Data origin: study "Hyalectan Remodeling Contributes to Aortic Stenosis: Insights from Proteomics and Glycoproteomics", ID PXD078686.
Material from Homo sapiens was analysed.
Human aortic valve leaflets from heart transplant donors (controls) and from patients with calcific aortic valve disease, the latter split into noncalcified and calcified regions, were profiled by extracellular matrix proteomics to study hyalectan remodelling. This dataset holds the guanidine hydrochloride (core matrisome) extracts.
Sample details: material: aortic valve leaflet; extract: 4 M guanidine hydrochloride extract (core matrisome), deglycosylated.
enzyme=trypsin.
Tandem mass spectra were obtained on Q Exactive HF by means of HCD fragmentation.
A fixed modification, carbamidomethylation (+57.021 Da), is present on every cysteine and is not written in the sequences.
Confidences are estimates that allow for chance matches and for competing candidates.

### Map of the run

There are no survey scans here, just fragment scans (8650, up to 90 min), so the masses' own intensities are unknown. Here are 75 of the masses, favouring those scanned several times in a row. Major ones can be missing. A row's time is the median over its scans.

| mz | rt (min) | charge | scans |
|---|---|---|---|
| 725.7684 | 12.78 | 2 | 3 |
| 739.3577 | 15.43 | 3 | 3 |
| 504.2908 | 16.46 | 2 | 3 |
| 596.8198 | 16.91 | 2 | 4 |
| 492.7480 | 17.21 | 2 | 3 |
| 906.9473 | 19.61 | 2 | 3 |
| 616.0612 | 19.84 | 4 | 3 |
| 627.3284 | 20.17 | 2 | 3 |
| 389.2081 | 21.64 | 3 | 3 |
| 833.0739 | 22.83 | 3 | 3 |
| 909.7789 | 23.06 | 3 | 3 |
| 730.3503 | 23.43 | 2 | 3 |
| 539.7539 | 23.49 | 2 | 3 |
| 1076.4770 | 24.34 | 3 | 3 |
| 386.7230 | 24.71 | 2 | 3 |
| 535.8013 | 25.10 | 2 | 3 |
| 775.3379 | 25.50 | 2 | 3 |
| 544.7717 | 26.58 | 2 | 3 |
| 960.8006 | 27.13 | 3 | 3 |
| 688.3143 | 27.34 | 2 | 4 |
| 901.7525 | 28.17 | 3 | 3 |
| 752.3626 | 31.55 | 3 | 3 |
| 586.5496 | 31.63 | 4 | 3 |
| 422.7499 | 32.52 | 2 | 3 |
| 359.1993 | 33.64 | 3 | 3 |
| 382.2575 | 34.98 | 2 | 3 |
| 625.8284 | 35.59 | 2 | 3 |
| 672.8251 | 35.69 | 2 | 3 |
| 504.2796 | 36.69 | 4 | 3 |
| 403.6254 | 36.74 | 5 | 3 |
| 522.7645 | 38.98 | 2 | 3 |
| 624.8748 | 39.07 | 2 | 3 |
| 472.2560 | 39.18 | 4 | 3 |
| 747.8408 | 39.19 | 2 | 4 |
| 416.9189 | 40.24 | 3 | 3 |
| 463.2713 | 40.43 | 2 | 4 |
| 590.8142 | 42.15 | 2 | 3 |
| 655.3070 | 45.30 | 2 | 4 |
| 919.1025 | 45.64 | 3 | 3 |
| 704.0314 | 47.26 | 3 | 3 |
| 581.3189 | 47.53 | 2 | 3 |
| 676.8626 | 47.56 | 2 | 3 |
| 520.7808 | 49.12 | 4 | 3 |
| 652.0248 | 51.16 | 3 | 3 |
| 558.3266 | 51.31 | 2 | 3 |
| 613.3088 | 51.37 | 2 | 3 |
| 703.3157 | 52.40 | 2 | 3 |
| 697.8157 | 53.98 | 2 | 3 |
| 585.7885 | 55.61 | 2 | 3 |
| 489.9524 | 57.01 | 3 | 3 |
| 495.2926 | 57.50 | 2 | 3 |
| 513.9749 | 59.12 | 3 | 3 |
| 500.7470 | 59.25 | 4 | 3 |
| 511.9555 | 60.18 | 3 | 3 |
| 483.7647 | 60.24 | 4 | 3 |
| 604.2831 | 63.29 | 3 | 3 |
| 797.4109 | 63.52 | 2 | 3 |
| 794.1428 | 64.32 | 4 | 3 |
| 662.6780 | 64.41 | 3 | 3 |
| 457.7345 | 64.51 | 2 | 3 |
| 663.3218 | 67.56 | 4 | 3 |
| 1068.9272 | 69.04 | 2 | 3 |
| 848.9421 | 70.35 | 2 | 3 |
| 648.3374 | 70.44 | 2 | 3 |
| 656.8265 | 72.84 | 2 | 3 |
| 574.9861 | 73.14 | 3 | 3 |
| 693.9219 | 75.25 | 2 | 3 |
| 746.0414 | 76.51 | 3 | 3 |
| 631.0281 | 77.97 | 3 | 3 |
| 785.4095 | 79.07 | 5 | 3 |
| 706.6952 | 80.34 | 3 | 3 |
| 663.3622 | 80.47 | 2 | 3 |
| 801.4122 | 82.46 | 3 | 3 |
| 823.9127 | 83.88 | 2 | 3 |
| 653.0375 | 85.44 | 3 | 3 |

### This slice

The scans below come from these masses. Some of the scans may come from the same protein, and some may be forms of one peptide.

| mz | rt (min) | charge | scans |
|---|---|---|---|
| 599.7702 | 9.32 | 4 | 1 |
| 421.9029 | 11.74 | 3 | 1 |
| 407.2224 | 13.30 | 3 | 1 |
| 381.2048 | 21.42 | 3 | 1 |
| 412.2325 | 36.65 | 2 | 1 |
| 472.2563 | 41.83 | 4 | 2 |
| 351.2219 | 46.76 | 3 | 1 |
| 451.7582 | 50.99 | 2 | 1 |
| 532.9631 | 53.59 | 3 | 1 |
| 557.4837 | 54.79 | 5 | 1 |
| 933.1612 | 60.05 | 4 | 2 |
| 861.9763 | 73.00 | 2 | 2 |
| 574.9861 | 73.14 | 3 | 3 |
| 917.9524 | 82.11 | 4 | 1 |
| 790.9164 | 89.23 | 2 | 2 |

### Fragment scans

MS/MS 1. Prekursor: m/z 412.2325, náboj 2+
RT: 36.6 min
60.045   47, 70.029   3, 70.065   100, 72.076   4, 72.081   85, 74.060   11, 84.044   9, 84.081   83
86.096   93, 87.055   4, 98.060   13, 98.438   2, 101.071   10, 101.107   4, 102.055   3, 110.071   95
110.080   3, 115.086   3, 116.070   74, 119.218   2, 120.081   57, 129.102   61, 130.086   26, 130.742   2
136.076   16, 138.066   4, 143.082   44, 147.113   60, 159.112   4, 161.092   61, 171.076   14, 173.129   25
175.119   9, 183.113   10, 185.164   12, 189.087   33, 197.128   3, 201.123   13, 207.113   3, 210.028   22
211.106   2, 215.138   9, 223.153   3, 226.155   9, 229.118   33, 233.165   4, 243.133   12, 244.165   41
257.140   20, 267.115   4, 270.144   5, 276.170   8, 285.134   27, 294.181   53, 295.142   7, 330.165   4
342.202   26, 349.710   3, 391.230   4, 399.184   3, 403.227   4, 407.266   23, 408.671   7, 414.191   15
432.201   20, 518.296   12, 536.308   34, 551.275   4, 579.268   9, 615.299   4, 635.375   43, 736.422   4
Marked peaks: 60.045 -> a1; 72.081 -> V immonium; 74.060 -> T immonium; 84.044 -> E-H2O immonium; 84.081 -> K-NH3 immonium; 86.096 -> L/I immonium; 101.107 -> K immonium; 102.055 -> E immonium; 120.081 -> F immonium; 129.102 -> y1-H2O; 130.086 -> y1-NH3; 147.113 -> y1; 161.092 -> a2; 171.076 -> b2-H2O; 173.129 -> internal-TV-CO; 183.113 -> internal-TV-H2O; 189.087 -> b2; 201.123 -> internal-TV; 211.106 -> internal-VE-H2O; 215.138 -> internal-EL-CO; 229.118 -> internal-VE; 243.133 -> internal-EL; 270.144 -> b3-H2O; 276.170 -> y2-H2O; 294.181 -> y2; 330.165 -> internal-TVE; 342.202 -> internal-VEL; 399.184 -> b4-H2O; 403.227 -> precursor-H2O(2+); 407.266 -> y3; 518.296 -> y4-H2O; 536.308 -> y4; 635.375 -> y5; 736.422 -> y6
Proposed sequence: STVELFK [very strong]
From: Serum paraoxonase/arylesterase 1 (PON1, P27169) (or a close relative)

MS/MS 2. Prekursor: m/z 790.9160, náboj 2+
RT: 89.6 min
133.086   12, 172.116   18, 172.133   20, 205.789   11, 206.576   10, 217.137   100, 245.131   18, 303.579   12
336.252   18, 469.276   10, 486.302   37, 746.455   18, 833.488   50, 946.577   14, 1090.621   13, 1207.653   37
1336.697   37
Marked peaks: nothing assigned
Proposed sequence: no reliable match

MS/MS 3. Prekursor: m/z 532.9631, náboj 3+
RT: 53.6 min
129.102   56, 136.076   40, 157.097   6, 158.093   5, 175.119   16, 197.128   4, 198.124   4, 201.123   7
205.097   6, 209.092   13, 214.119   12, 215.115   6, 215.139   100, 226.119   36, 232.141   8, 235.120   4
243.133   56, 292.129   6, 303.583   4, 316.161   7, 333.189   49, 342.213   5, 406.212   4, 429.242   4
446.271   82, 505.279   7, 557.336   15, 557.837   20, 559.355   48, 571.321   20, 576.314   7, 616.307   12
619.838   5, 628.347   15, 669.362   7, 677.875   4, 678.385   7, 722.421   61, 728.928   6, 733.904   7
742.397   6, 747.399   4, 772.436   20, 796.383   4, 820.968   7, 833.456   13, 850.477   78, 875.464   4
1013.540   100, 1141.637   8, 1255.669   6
Marked peaks: 136.076 -> Y immonium; 158.093 -> y1-NH3; 175.119 -> y1; 214.119 -> internal-VN; 215.115 -> y2-NH3; 215.139 -> a2; 232.141 -> y2; 243.133 -> b2; 292.129 -> internal-YQ; 316.161 -> y3-NH3; 333.189 -> y3; 342.213 -> internal-VNK; 429.242 -> y4-NH3; 446.271 -> y4; 505.279 -> internal-VNKY; 559.355 -> y5; 571.321 -> y9(2+); 576.314 -> b9(2+); 619.838 -> y10-NH3(2+); 628.347 -> y10(2+); 669.362 -> y11-NH3(2+); 677.875 -> y11(2+); 722.421 -> y6; 742.397 -> y12(2+); 747.399 -> b6; 833.456 -> y7-NH3; 850.477 -> y7; 875.464 -> b7; 1013.540 -> y8; 1141.637 -> y9; 1255.669 -> y10
Proposed sequence: LEVNKYQYLLTGR [very strong]
From: Metalloproteinase inhibitor 3 (TIMP3, P35625)

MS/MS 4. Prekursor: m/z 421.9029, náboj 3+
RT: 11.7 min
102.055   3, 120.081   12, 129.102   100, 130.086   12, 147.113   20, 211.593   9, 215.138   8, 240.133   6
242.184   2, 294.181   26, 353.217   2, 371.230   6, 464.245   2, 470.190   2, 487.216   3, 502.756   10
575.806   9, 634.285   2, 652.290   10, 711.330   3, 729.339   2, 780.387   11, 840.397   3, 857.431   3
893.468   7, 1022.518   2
Marked peaks: 102.055 -> E immonium; 120.081 -> F immonium; 129.102 -> y1-H2O; 130.086 -> y1-NH3; 147.113 -> y1; 242.184 -> b2; 294.181 -> y2; 353.217 -> b3-H2O; 371.230 -> b3; 487.216 -> internal-KEND; 502.756 -> y8-H2O(2+); 575.806 -> y9(2+); 634.285 -> y5-H2O; 652.290 -> y5; 780.387 -> y6; 893.468 -> y7; 1022.518 -> y8
Proposed sequence: IKEIKENDFK [very strong]
From: Asporin (ASPN, Q9BXN1)

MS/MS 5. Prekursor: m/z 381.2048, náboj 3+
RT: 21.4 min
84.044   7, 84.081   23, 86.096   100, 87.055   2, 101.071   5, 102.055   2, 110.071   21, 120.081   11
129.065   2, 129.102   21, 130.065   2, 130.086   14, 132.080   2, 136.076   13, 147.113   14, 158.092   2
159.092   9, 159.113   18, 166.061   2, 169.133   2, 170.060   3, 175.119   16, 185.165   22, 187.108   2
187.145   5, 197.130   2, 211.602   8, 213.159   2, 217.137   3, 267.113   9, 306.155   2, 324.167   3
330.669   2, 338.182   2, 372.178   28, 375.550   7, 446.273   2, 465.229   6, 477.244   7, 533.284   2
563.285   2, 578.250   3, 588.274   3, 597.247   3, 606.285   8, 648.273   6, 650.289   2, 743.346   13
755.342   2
Marked peaks: 84.044 -> E-H2O immonium; 84.081 -> K-NH3 immonium; 86.096 -> L/I immonium; 102.055 -> E immonium; 110.071 -> H immonium; 129.102 -> y1-H2O; 130.086 -> y1-NH3; 147.113 -> y1; 159.092 -> W immonium; 159.113 -> internal-VS-CO; 185.165 -> a2; 187.108 -> internal-VS; 213.159 -> b2; 306.155 -> internal-SVH-H2O; 324.167 -> internal-SVH; 372.178 -> y6(2+); 465.229 -> y8(2+); 477.244 -> y4; 588.274 -> y5-H2O; 606.285 -> y5; 743.346 -> y6
Proposed sequence: LVSVHESGWK [very strong]
From: Left-right determination factor 1 (LEFTY1, O75610) (or a close relative)

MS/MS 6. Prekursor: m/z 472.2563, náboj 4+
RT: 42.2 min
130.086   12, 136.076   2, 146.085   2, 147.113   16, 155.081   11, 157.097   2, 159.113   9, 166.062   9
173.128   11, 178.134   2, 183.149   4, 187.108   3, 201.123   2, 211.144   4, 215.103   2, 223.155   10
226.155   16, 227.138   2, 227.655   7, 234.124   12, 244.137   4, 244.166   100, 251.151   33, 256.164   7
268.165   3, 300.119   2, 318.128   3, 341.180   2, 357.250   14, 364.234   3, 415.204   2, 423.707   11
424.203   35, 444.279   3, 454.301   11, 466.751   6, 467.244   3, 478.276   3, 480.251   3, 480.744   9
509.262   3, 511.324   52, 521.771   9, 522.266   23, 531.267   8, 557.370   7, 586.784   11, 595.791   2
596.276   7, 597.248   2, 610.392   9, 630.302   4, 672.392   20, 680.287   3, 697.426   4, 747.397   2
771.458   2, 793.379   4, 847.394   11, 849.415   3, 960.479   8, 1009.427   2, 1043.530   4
Marked peaks: 130.086 -> y1-NH3; 147.113 -> y1; 226.155 -> y2-H2O; 227.138 -> y2-NH3; 227.655 -> y4(2+); 244.166 -> y2; 256.164 -> y5(2+); 268.165 -> internal-GPL; 357.250 -> y3; 454.301 -> y4; 511.324 -> y5
Proposed sequence: RCRLTPLPHEDGPLPK [strong]
From: FRAS1-related extracellular matrix protein 3 (FREM3, P0C091)

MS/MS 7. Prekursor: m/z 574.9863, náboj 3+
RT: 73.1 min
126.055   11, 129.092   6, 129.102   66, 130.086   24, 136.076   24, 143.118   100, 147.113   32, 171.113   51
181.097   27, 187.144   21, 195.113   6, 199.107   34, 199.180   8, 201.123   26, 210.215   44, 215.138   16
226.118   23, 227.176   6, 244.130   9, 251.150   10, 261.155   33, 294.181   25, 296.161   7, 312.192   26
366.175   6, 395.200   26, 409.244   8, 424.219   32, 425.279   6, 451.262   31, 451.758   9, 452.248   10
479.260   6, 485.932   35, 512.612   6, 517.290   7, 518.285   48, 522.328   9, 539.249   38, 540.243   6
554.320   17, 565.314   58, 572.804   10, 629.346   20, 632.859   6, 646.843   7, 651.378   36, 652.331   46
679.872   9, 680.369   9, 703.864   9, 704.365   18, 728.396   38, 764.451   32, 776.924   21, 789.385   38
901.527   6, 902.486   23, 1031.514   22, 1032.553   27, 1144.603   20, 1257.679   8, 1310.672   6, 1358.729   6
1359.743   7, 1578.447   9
Marked peaks: 129.102 -> y1-H2O; 130.086 -> y1-NH3; 136.076 -> Y immonium; 143.118 -> a2; 147.113 -> y1; 171.113 -> b2; 181.097 -> internal-PT-H2O; 187.144 -> internal-TL-CO; 195.113 -> internal-PP; 199.107 -> internal-PT; 199.180 -> internal-LL-CO; 215.138 -> internal-TL; 227.176 -> internal-LL; 244.130 -> y2-NH3; 251.150 -> internal-LH; 261.155 -> y2; 294.181 -> internal-PTL-H2O; 296.161 -> internal-PPT; 312.192 -> internal-PTL; 366.175 -> internal-HLD; 395.200 -> y6(2+); 409.244 -> internal-LPPT; 424.219 -> y3; 425.279 -> internal-PTLL; 479.260 -> internal-LHLD; 485.932 -> y12(3+); 518.285 -> y13(3+); 522.328 -> internal-PPTLL; 539.249 -> y4; 554.320 -> internal-PTLLE; 572.804 -> y9(2+); 629.346 -> y10(2+); 652.331 -> y5; 679.872 -> y11(2+); 680.369 -> y11(2+) isotope; 728.396 -> y12(2+); 776.924 -> y13(2+); 789.385 -> y6; 902.486 -> y7; 1031.514 -> y8; 1144.603 -> y9; 1257.679 -> y10; 1358.729 -> y11; 1359.743 -> y11 isotope
Proposed sequence: GLPPTLLELHLDYNK [very strong]
From: Asporin (ASPN, Q9BXN1)

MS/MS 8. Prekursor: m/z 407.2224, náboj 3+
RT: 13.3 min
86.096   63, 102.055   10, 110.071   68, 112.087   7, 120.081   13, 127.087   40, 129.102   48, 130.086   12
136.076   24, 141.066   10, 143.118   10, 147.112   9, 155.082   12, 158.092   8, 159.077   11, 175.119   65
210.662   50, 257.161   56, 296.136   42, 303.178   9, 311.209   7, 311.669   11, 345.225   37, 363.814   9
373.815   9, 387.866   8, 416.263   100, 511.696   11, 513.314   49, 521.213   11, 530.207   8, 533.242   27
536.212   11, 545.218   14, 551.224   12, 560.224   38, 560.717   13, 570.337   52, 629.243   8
Marked peaks: 86.096 -> L/I immonium; 110.071 -> H immonium; 112.087 -> R-NH3 immonium; 127.087 -> internal-PG-CO; 141.066 -> b2-H2O; 155.082 -> internal-PG; 158.092 -> y1-NH3; 159.077 -> b2; 175.119 -> y1; 257.161 -> y5(2+); 296.136 -> b3; 345.225 -> y3; 416.263 -> y4; 513.314 -> y5; 533.242 -> b6-H2O; 570.337 -> y6
Proposed sequence: TGHPGTVGPAGIR [very strong]
From: Collagen alpha-2(I) chain (COL1A2, P08123)

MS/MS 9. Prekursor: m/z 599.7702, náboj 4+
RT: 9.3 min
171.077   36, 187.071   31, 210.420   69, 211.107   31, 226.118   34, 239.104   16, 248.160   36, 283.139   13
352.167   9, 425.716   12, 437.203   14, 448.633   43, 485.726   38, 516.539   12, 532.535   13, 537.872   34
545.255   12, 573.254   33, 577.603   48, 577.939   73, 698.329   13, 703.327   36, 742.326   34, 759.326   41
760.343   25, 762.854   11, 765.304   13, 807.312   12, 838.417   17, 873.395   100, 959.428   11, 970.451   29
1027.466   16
Marked peaks: 171.077 -> internal-P[+15.9949]G; 187.071 -> b2; 211.107 -> internal-PP[+15.9949]; 226.118 -> internal-PQ; 283.139 -> internal-GPQ; 352.167 -> y7(2+); 437.203 -> y9(2+); 485.726 -> y10(2+); 573.254 -> b6; 703.327 -> y7; 742.326 -> y8-H2O; 759.326 -> b8; 760.343 -> y8; 762.854 -> y17(2+); 873.395 -> y9; 970.451 -> y10; 1027.466 -> y11
Proposed sequence: GESGNKGEP[+15.9949]GSAGPQGPP[+15.9949]GPSGEEGK [weak]
From: Collagen alpha-2(I) chain (COL1A2, P08123), if the peptide is right

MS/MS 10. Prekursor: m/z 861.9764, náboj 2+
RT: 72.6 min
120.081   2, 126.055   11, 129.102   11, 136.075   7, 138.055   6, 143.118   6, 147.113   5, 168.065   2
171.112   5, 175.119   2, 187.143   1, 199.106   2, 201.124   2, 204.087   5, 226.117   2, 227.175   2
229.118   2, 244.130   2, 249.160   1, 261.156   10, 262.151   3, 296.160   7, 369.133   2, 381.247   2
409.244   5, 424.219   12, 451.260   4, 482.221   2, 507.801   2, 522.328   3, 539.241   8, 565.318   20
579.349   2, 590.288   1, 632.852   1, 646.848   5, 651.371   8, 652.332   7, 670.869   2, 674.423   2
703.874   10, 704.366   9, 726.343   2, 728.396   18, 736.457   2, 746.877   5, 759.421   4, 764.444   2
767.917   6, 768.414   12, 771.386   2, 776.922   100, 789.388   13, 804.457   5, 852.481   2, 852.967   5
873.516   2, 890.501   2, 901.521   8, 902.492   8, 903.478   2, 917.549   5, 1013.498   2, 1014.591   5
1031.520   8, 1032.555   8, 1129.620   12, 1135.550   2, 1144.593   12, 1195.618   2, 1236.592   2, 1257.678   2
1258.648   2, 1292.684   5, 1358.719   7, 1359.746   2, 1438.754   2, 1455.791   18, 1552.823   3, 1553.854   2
Same neutral mass as scan 7, at another charge. Recurring here: scan 7's y5, y6, y8, y9, y10, y11, y12(2+) and y13(2+).
Marked peaks: 129.102 -> y1-H2O; 136.075 -> Y immonium; 143.118 -> a2; 147.113 -> y1; 171.112 -> b2; 199.106 -> internal-PT; 201.124 -> internal-LD-CO; 227.175 -> internal-LL; 229.118 -> internal-LD; 244.130 -> y2-NH3; 261.156 -> y2; 296.160 -> internal-PPT; 409.244 -> internal-LPPT; 424.219 -> y3; 522.328 -> internal-PPTLL; 539.241 -> y4; 579.349 -> b6; 651.371 -> internal-PPTLLE; 652.332 -> y5; 670.869 -> y11-H2O(2+); 674.423 -> b7-H2O; 728.396 -> y12(2+); 767.917 -> y13-H2O(2+); 768.414 -> y13-NH3(2+); 771.386 -> y6-H2O; 776.922 -> y13(2+); 789.388 -> y6; 852.967 -> precursor-H2O(2+); 1013.498 -> y8-H2O; 1031.520 -> y8; 1144.593 -> y9; 1257.678 -> y10; 1358.719 -> y11; 1438.754 -> y12-NH3; 1455.791 -> y12; 1552.823 -> y13
Proposed sequence: GLPPTLLELHLDYNK [very strong]
From: Asporin (ASPN, Q9BXN1)

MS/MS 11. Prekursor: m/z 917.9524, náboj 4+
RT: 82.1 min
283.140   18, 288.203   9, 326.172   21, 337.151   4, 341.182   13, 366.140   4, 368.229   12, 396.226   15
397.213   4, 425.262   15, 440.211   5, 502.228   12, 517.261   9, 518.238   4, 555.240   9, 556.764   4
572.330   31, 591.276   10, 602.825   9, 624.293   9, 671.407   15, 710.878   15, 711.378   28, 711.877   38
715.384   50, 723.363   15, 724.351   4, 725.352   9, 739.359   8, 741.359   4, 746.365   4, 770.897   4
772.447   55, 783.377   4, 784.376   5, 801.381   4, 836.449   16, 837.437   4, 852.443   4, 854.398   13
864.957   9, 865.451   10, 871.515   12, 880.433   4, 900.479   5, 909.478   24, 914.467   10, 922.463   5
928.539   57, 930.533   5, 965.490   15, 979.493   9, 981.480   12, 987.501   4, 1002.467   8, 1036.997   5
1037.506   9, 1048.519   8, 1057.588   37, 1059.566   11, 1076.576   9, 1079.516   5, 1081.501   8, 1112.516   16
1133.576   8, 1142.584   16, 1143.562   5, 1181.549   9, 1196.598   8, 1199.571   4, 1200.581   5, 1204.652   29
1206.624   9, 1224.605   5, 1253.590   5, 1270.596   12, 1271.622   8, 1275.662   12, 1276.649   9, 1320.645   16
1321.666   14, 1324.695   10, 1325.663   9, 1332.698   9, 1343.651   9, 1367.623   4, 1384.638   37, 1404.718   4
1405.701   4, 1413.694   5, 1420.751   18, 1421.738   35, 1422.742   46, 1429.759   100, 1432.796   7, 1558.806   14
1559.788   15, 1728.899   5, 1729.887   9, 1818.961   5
Marked peaks: 283.140 -> internal-ANP; 288.203 -> y2; 326.172 -> internal-PLD; 396.226 -> internal-ANPL; 425.262 -> y3; 440.211 -> internal-NPLD; 502.228 -> internal-PGAFE; 555.240 -> internal-PLDNN[+0.9840]; 556.764 -> b10(2+); 572.330 -> y4; 591.276 -> b11-H2O(2+); 602.825 -> y10(2+); 624.293 -> b6; 671.407 -> y5; 715.384 -> y13(2+); 723.363 -> b7; 770.897 -> y14-H2O(2+); 772.447 -> y6; 836.449 -> b8; 864.957 -> y16(2+); 871.515 -> y7; 922.463 -> y17(2+); 928.539 -> y8; 965.490 -> b9; 979.493 -> y18(2+); 1036.997 -> y19(2+); 1037.506 -> y19(2+) isotope; 1048.519 -> b10-CH4SO; 1057.588 -> y9; 1112.516 -> b10; 1133.576 -> y21-NH3(2+); 1181.549 -> b11-H2O; 1199.571 -> b11; 1200.581 -> b11 isotope; 1204.652 -> y10; 1270.596 -> b12; 1320.645 -> b13-CH4SO; 1332.698 -> y12; 1367.623 -> b13-NH3; 1384.638 -> b13; 1429.759 -> y13; 1558.806 -> y14; 1728.899 -> y16
Proposed sequence: GMNALHVLEM[+15.9949]SANPLDNN[+0.9840]GIEPGAFEGVTVFHIR via the M+2 peak [strong]
From: Asporin (ASPN, Q9BXN1)

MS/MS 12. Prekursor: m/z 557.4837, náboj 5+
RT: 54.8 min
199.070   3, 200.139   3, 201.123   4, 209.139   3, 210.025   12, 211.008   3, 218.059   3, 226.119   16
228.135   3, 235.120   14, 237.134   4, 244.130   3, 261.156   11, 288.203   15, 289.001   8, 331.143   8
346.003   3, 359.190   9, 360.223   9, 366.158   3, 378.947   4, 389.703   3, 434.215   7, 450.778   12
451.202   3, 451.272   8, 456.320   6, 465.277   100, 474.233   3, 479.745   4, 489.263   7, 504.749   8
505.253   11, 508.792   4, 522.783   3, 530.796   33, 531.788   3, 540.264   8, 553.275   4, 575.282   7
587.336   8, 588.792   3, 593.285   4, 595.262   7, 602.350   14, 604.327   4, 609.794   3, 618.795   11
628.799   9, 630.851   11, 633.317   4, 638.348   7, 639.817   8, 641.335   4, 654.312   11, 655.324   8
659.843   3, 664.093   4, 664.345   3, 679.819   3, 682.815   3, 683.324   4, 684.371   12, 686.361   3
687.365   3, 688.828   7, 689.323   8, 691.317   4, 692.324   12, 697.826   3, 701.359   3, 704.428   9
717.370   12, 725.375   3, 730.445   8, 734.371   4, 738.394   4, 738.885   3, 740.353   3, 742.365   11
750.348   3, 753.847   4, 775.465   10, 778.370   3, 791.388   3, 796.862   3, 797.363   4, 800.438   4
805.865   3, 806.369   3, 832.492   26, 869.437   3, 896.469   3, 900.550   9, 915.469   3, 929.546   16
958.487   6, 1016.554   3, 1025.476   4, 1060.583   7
Marked peaks: 244.130 -> y2-NH3; 261.156 -> y2; 331.143 -> internal-LCG; 360.223 -> y3; 366.158 -> b3; 450.778 -> y8(2+); 489.263 -> y4; 530.796 -> y9(2+); 587.336 -> y10(2+); 593.285 -> b5; 602.350 -> y5; 609.794 -> b10-H2O(2+); 618.795 -> b10(2+); 630.851 -> y11(2+); 654.312 -> b11(2+); 686.361 -> y12-H2O(2+); 688.828 -> b12-H2O(2+); 689.323 -> b12-H2O(2+) isotope; 697.826 -> b12(2+); 730.445 -> y6; 738.394 -> internal-PHVQYI; 738.885 -> y13(2+); 796.862 -> b14-H2O(2+); 797.363 -> b14-H2O(2+) isotope; 805.865 -> b14(2+); 806.369 -> b14(2+) isotope; 869.437 -> b7; 900.550 -> y8; 1060.583 -> y9
Proposed sequence: MPHVQYIHTEASESLCGLKLEVNK [very strong]
From: Metalloproteinase inhibitor 3 (TIMP3, P35625)

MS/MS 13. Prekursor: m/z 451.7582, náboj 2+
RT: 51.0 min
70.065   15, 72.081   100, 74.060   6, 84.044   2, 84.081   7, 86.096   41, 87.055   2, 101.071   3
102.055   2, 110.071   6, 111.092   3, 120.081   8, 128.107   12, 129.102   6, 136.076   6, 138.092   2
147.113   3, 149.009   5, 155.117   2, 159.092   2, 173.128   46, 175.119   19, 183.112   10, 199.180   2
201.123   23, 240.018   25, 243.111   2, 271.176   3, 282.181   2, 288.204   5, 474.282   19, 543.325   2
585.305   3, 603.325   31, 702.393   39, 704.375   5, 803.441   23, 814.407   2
Marked peaks: 72.081 -> V immonium; 74.060 -> T immonium; 84.044 -> E-H2O immonium; 86.096 -> L/I immonium; 102.055 -> E immonium; 159.092 -> W immonium; 173.128 -> a2; 175.119 -> y1; 183.112 -> b2-H2O; 201.123 -> b2; 271.176 -> y2-NH3; 282.181 -> b3-H2O; 288.204 -> y2; 474.282 -> y3; 603.325 -> y4; 702.393 -> y5; 803.441 -> y6
Proposed sequence: VTVEWLR [very strong]
From: Left-right determination factor 1 (LEFTY1, O75610) (or a close relative)

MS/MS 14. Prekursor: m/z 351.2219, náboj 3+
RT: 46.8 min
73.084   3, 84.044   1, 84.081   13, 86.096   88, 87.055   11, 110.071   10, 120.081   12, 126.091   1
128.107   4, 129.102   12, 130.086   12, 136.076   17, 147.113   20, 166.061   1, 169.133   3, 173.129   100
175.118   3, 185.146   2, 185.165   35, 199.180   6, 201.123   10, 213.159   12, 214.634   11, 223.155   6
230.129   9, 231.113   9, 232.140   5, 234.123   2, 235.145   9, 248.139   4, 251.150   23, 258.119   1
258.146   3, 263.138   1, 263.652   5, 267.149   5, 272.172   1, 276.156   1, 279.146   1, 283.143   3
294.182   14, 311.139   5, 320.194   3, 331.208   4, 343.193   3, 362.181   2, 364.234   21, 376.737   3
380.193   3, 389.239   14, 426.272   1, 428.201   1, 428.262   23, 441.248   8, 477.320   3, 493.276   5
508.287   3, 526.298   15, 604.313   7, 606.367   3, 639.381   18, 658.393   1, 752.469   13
Marked peaks: 84.044 -> E-H2O immonium; 84.081 -> K-NH3 immonium; 86.096 -> L/I immonium; 110.071 -> H immonium; 129.102 -> y1-H2O; 130.086 -> y1-NH3; 147.113 -> y1; 173.129 -> a2; 185.165 -> internal-LV-CO; 201.123 -> b2; 213.159 -> internal-LV; 223.155 -> internal-LH-CO; 251.150 -> internal-LH; 258.146 -> y2-H2O; 263.652 -> y4(2+); 276.156 -> y2; 320.194 -> y5(2+); 362.181 -> internal-HLE-H2O; 364.234 -> internal-LLH; 376.737 -> y6(2+); 380.193 -> internal-HLE; 389.239 -> y3; 426.272 -> y7(2+); 477.320 -> internal-LLHL; 493.276 -> internal-LHLE; 508.287 -> y4-H2O; 526.298 -> y4; 639.381 -> y5; 752.469 -> y6
Proposed sequence: SLVLLHLEK [very strong]
From: Podocan (PODN, Q7Z5L7)

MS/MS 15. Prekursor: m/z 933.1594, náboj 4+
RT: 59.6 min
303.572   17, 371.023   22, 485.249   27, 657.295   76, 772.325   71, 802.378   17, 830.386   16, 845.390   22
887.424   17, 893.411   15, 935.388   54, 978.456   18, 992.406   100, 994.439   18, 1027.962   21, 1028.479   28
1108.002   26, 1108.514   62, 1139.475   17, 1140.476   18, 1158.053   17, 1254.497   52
Marked peaks: 485.249 -> y3; 657.295 -> y5; 772.325 -> y6; 830.386 -> b9; 893.411 -> b20(2+); 935.388 -> y7; 978.456 -> b22(2+); 992.406 -> y8; 1139.475 -> y9; 1140.476 -> y9 isotope; 1254.497 -> y10
Proposed sequence: GPQGHQGPAGPP[+15.9949]GP[+15.9949]P[+15.9949]GPPGPP[+15.9949]GVSGGGYDFGYDGDFYR [very weak]; or GPQGHQGPAGPP[+15.9949]GP[+15.9949]PGPP[+15.9949]GPP[+15.9949]GVSGGGYDFGYDGDFYR [very weak]; or GPQGHQGPAGP[+15.9949]P[+15.9949]GPP[+15.9949]GPPGPP[+15.9949]GVSGGGYDFGYDGDFYR [very weak]; or GPQGHQGPAGP[+15.9949]P[+15.9949]GPPGPP[+15.9949]GPP[+15.9949]GVSGGGYDFGYDGDFYR [very weak]
The fragments leave the site open.
From: Collagen alpha-2(I) chain (COL1A2, P08123), if the peptide is right

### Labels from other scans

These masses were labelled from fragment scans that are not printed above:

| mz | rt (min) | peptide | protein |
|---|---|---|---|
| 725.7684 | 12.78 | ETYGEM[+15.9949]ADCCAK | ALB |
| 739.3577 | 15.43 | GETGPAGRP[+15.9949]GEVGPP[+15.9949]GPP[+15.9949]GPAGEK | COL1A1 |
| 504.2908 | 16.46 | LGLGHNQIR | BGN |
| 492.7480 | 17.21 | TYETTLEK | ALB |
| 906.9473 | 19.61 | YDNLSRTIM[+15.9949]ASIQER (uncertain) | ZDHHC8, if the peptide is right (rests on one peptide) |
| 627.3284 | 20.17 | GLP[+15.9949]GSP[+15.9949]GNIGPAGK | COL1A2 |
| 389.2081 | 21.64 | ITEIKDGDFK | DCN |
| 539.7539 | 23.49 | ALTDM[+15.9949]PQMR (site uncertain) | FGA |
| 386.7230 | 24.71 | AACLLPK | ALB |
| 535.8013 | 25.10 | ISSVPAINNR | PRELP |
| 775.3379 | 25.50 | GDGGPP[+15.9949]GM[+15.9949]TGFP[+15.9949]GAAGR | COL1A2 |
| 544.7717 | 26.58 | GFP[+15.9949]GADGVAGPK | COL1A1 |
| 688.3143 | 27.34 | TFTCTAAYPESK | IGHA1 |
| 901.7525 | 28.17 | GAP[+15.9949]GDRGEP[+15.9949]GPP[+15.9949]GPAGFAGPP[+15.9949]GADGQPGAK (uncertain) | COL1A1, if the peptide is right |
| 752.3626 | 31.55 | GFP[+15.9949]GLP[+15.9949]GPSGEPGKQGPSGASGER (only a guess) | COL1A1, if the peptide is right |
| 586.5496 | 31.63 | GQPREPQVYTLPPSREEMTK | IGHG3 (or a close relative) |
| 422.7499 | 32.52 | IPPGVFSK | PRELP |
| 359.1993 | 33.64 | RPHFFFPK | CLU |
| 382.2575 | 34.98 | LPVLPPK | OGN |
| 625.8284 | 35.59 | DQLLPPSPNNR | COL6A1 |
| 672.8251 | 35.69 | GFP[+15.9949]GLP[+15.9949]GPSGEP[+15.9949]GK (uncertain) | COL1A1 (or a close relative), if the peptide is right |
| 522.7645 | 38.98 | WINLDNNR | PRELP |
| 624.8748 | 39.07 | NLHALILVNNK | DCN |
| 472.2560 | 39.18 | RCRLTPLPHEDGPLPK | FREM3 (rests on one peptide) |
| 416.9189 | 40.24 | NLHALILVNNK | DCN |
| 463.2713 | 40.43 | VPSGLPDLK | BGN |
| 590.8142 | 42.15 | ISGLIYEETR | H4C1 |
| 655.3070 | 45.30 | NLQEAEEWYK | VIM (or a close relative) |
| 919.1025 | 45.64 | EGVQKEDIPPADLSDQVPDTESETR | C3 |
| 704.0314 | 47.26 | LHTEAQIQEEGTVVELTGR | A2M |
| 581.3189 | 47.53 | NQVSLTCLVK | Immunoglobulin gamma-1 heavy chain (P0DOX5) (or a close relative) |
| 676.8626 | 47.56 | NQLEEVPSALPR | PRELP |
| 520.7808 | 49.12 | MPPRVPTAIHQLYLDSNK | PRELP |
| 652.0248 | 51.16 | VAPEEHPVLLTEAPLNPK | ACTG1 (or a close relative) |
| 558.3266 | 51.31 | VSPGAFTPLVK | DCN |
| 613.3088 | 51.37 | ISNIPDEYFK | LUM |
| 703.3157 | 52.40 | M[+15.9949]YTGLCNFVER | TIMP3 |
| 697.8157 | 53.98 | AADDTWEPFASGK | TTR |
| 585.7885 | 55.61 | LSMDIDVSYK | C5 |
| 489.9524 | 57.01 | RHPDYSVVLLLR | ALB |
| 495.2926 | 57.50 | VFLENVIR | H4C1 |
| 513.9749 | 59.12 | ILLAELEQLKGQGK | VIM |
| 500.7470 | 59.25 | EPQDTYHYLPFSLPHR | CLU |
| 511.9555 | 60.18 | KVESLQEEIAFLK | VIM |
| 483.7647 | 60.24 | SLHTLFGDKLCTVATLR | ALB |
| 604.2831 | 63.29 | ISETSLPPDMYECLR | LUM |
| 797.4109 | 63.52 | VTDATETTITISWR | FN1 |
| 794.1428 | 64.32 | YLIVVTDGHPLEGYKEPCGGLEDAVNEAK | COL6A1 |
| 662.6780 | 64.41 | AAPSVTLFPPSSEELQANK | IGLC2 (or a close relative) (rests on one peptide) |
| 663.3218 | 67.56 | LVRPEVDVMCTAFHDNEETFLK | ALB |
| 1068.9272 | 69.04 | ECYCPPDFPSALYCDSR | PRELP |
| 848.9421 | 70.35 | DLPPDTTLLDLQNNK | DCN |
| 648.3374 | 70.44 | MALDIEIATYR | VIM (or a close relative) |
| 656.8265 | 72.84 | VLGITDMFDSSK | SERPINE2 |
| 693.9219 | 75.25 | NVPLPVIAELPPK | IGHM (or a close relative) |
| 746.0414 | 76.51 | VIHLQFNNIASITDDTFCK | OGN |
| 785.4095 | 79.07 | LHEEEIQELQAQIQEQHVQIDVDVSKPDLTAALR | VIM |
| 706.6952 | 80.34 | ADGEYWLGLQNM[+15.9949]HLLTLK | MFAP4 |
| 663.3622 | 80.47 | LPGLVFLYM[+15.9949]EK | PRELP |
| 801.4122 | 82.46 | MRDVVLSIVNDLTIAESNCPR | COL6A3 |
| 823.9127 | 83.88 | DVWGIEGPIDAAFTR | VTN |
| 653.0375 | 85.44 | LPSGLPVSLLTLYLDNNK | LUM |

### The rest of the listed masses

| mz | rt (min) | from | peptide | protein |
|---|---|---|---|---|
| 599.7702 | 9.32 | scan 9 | GESGNKGEP[+15.9949]GSAGPQGPP[+15.9949]GPSGEEGK (only a guess) | COL1A2, if the peptide is right |
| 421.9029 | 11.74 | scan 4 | IKEIKENDFK | ASPN |
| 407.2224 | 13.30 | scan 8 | TGHPGTVGPAGIR | COL1A2 |
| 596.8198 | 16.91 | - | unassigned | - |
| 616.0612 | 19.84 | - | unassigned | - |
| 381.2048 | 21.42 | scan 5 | LVSVHESGWK | LEFTY1 (or a close relative) |
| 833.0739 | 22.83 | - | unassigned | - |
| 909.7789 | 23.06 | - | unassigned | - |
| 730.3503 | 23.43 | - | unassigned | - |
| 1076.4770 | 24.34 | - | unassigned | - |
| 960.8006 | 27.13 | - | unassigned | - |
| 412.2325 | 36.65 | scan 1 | STVELFK | PON1 (or a close relative) |
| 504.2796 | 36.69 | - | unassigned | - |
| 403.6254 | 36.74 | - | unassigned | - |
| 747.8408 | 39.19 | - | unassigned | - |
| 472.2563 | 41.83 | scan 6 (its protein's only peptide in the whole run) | RCRLTPLPHEDGPLPK | FREM3 (rests on one peptide) |
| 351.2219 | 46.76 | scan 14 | SLVLLHLEK | PODN |
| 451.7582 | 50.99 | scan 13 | VTVEWLR | LEFTY1 (or a close relative) |
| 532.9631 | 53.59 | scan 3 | LEVNKYQYLLTGR | TIMP3 |
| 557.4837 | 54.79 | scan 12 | MPHVQYIHTEASESLCGLKLEVNK | TIMP3 |
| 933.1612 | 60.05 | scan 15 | GPQGHQGPAGPP[+15.9949]GP[+15.9949]P[+15.9949]GPPGPP[+15.9949]GVSGGGYDFGYDGDFYR (only a guess) | COL1A2, if the peptide is right |
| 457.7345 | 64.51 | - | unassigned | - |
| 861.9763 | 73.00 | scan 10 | GLPPTLLELHLDYNK | ASPN |
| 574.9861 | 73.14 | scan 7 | GLPPTLLELHLDYNK | ASPN |
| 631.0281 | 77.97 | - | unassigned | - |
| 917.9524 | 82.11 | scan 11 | GMNALHVLEM[+15.9949]SANPLDNN[+0.9840]GIEPGAFEGVTVFHIR via the M+2 peak | ASPN |
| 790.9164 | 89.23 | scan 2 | unassigned | - |

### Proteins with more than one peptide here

- Scans 3 and 12: 2 peptides of Metalloproteinase inhibitor 3 (TIMP3, P35625). These scans cover residues 76-107 of its 211 residues.
- Scans 4, 7, 10 and 11: 3 peptides of Asporin (ASPN, Q9BXN1). These scans cover residues 114-123, 193-226 and 238-252 of its 380 residues.
- Scans 5 and 13: 2 peptides of Left-right determination factor 1 (LEFTY1, O75610). These scans cover residues 145-151 and 167-176 of its 366 residues. Each could also come from a close relative.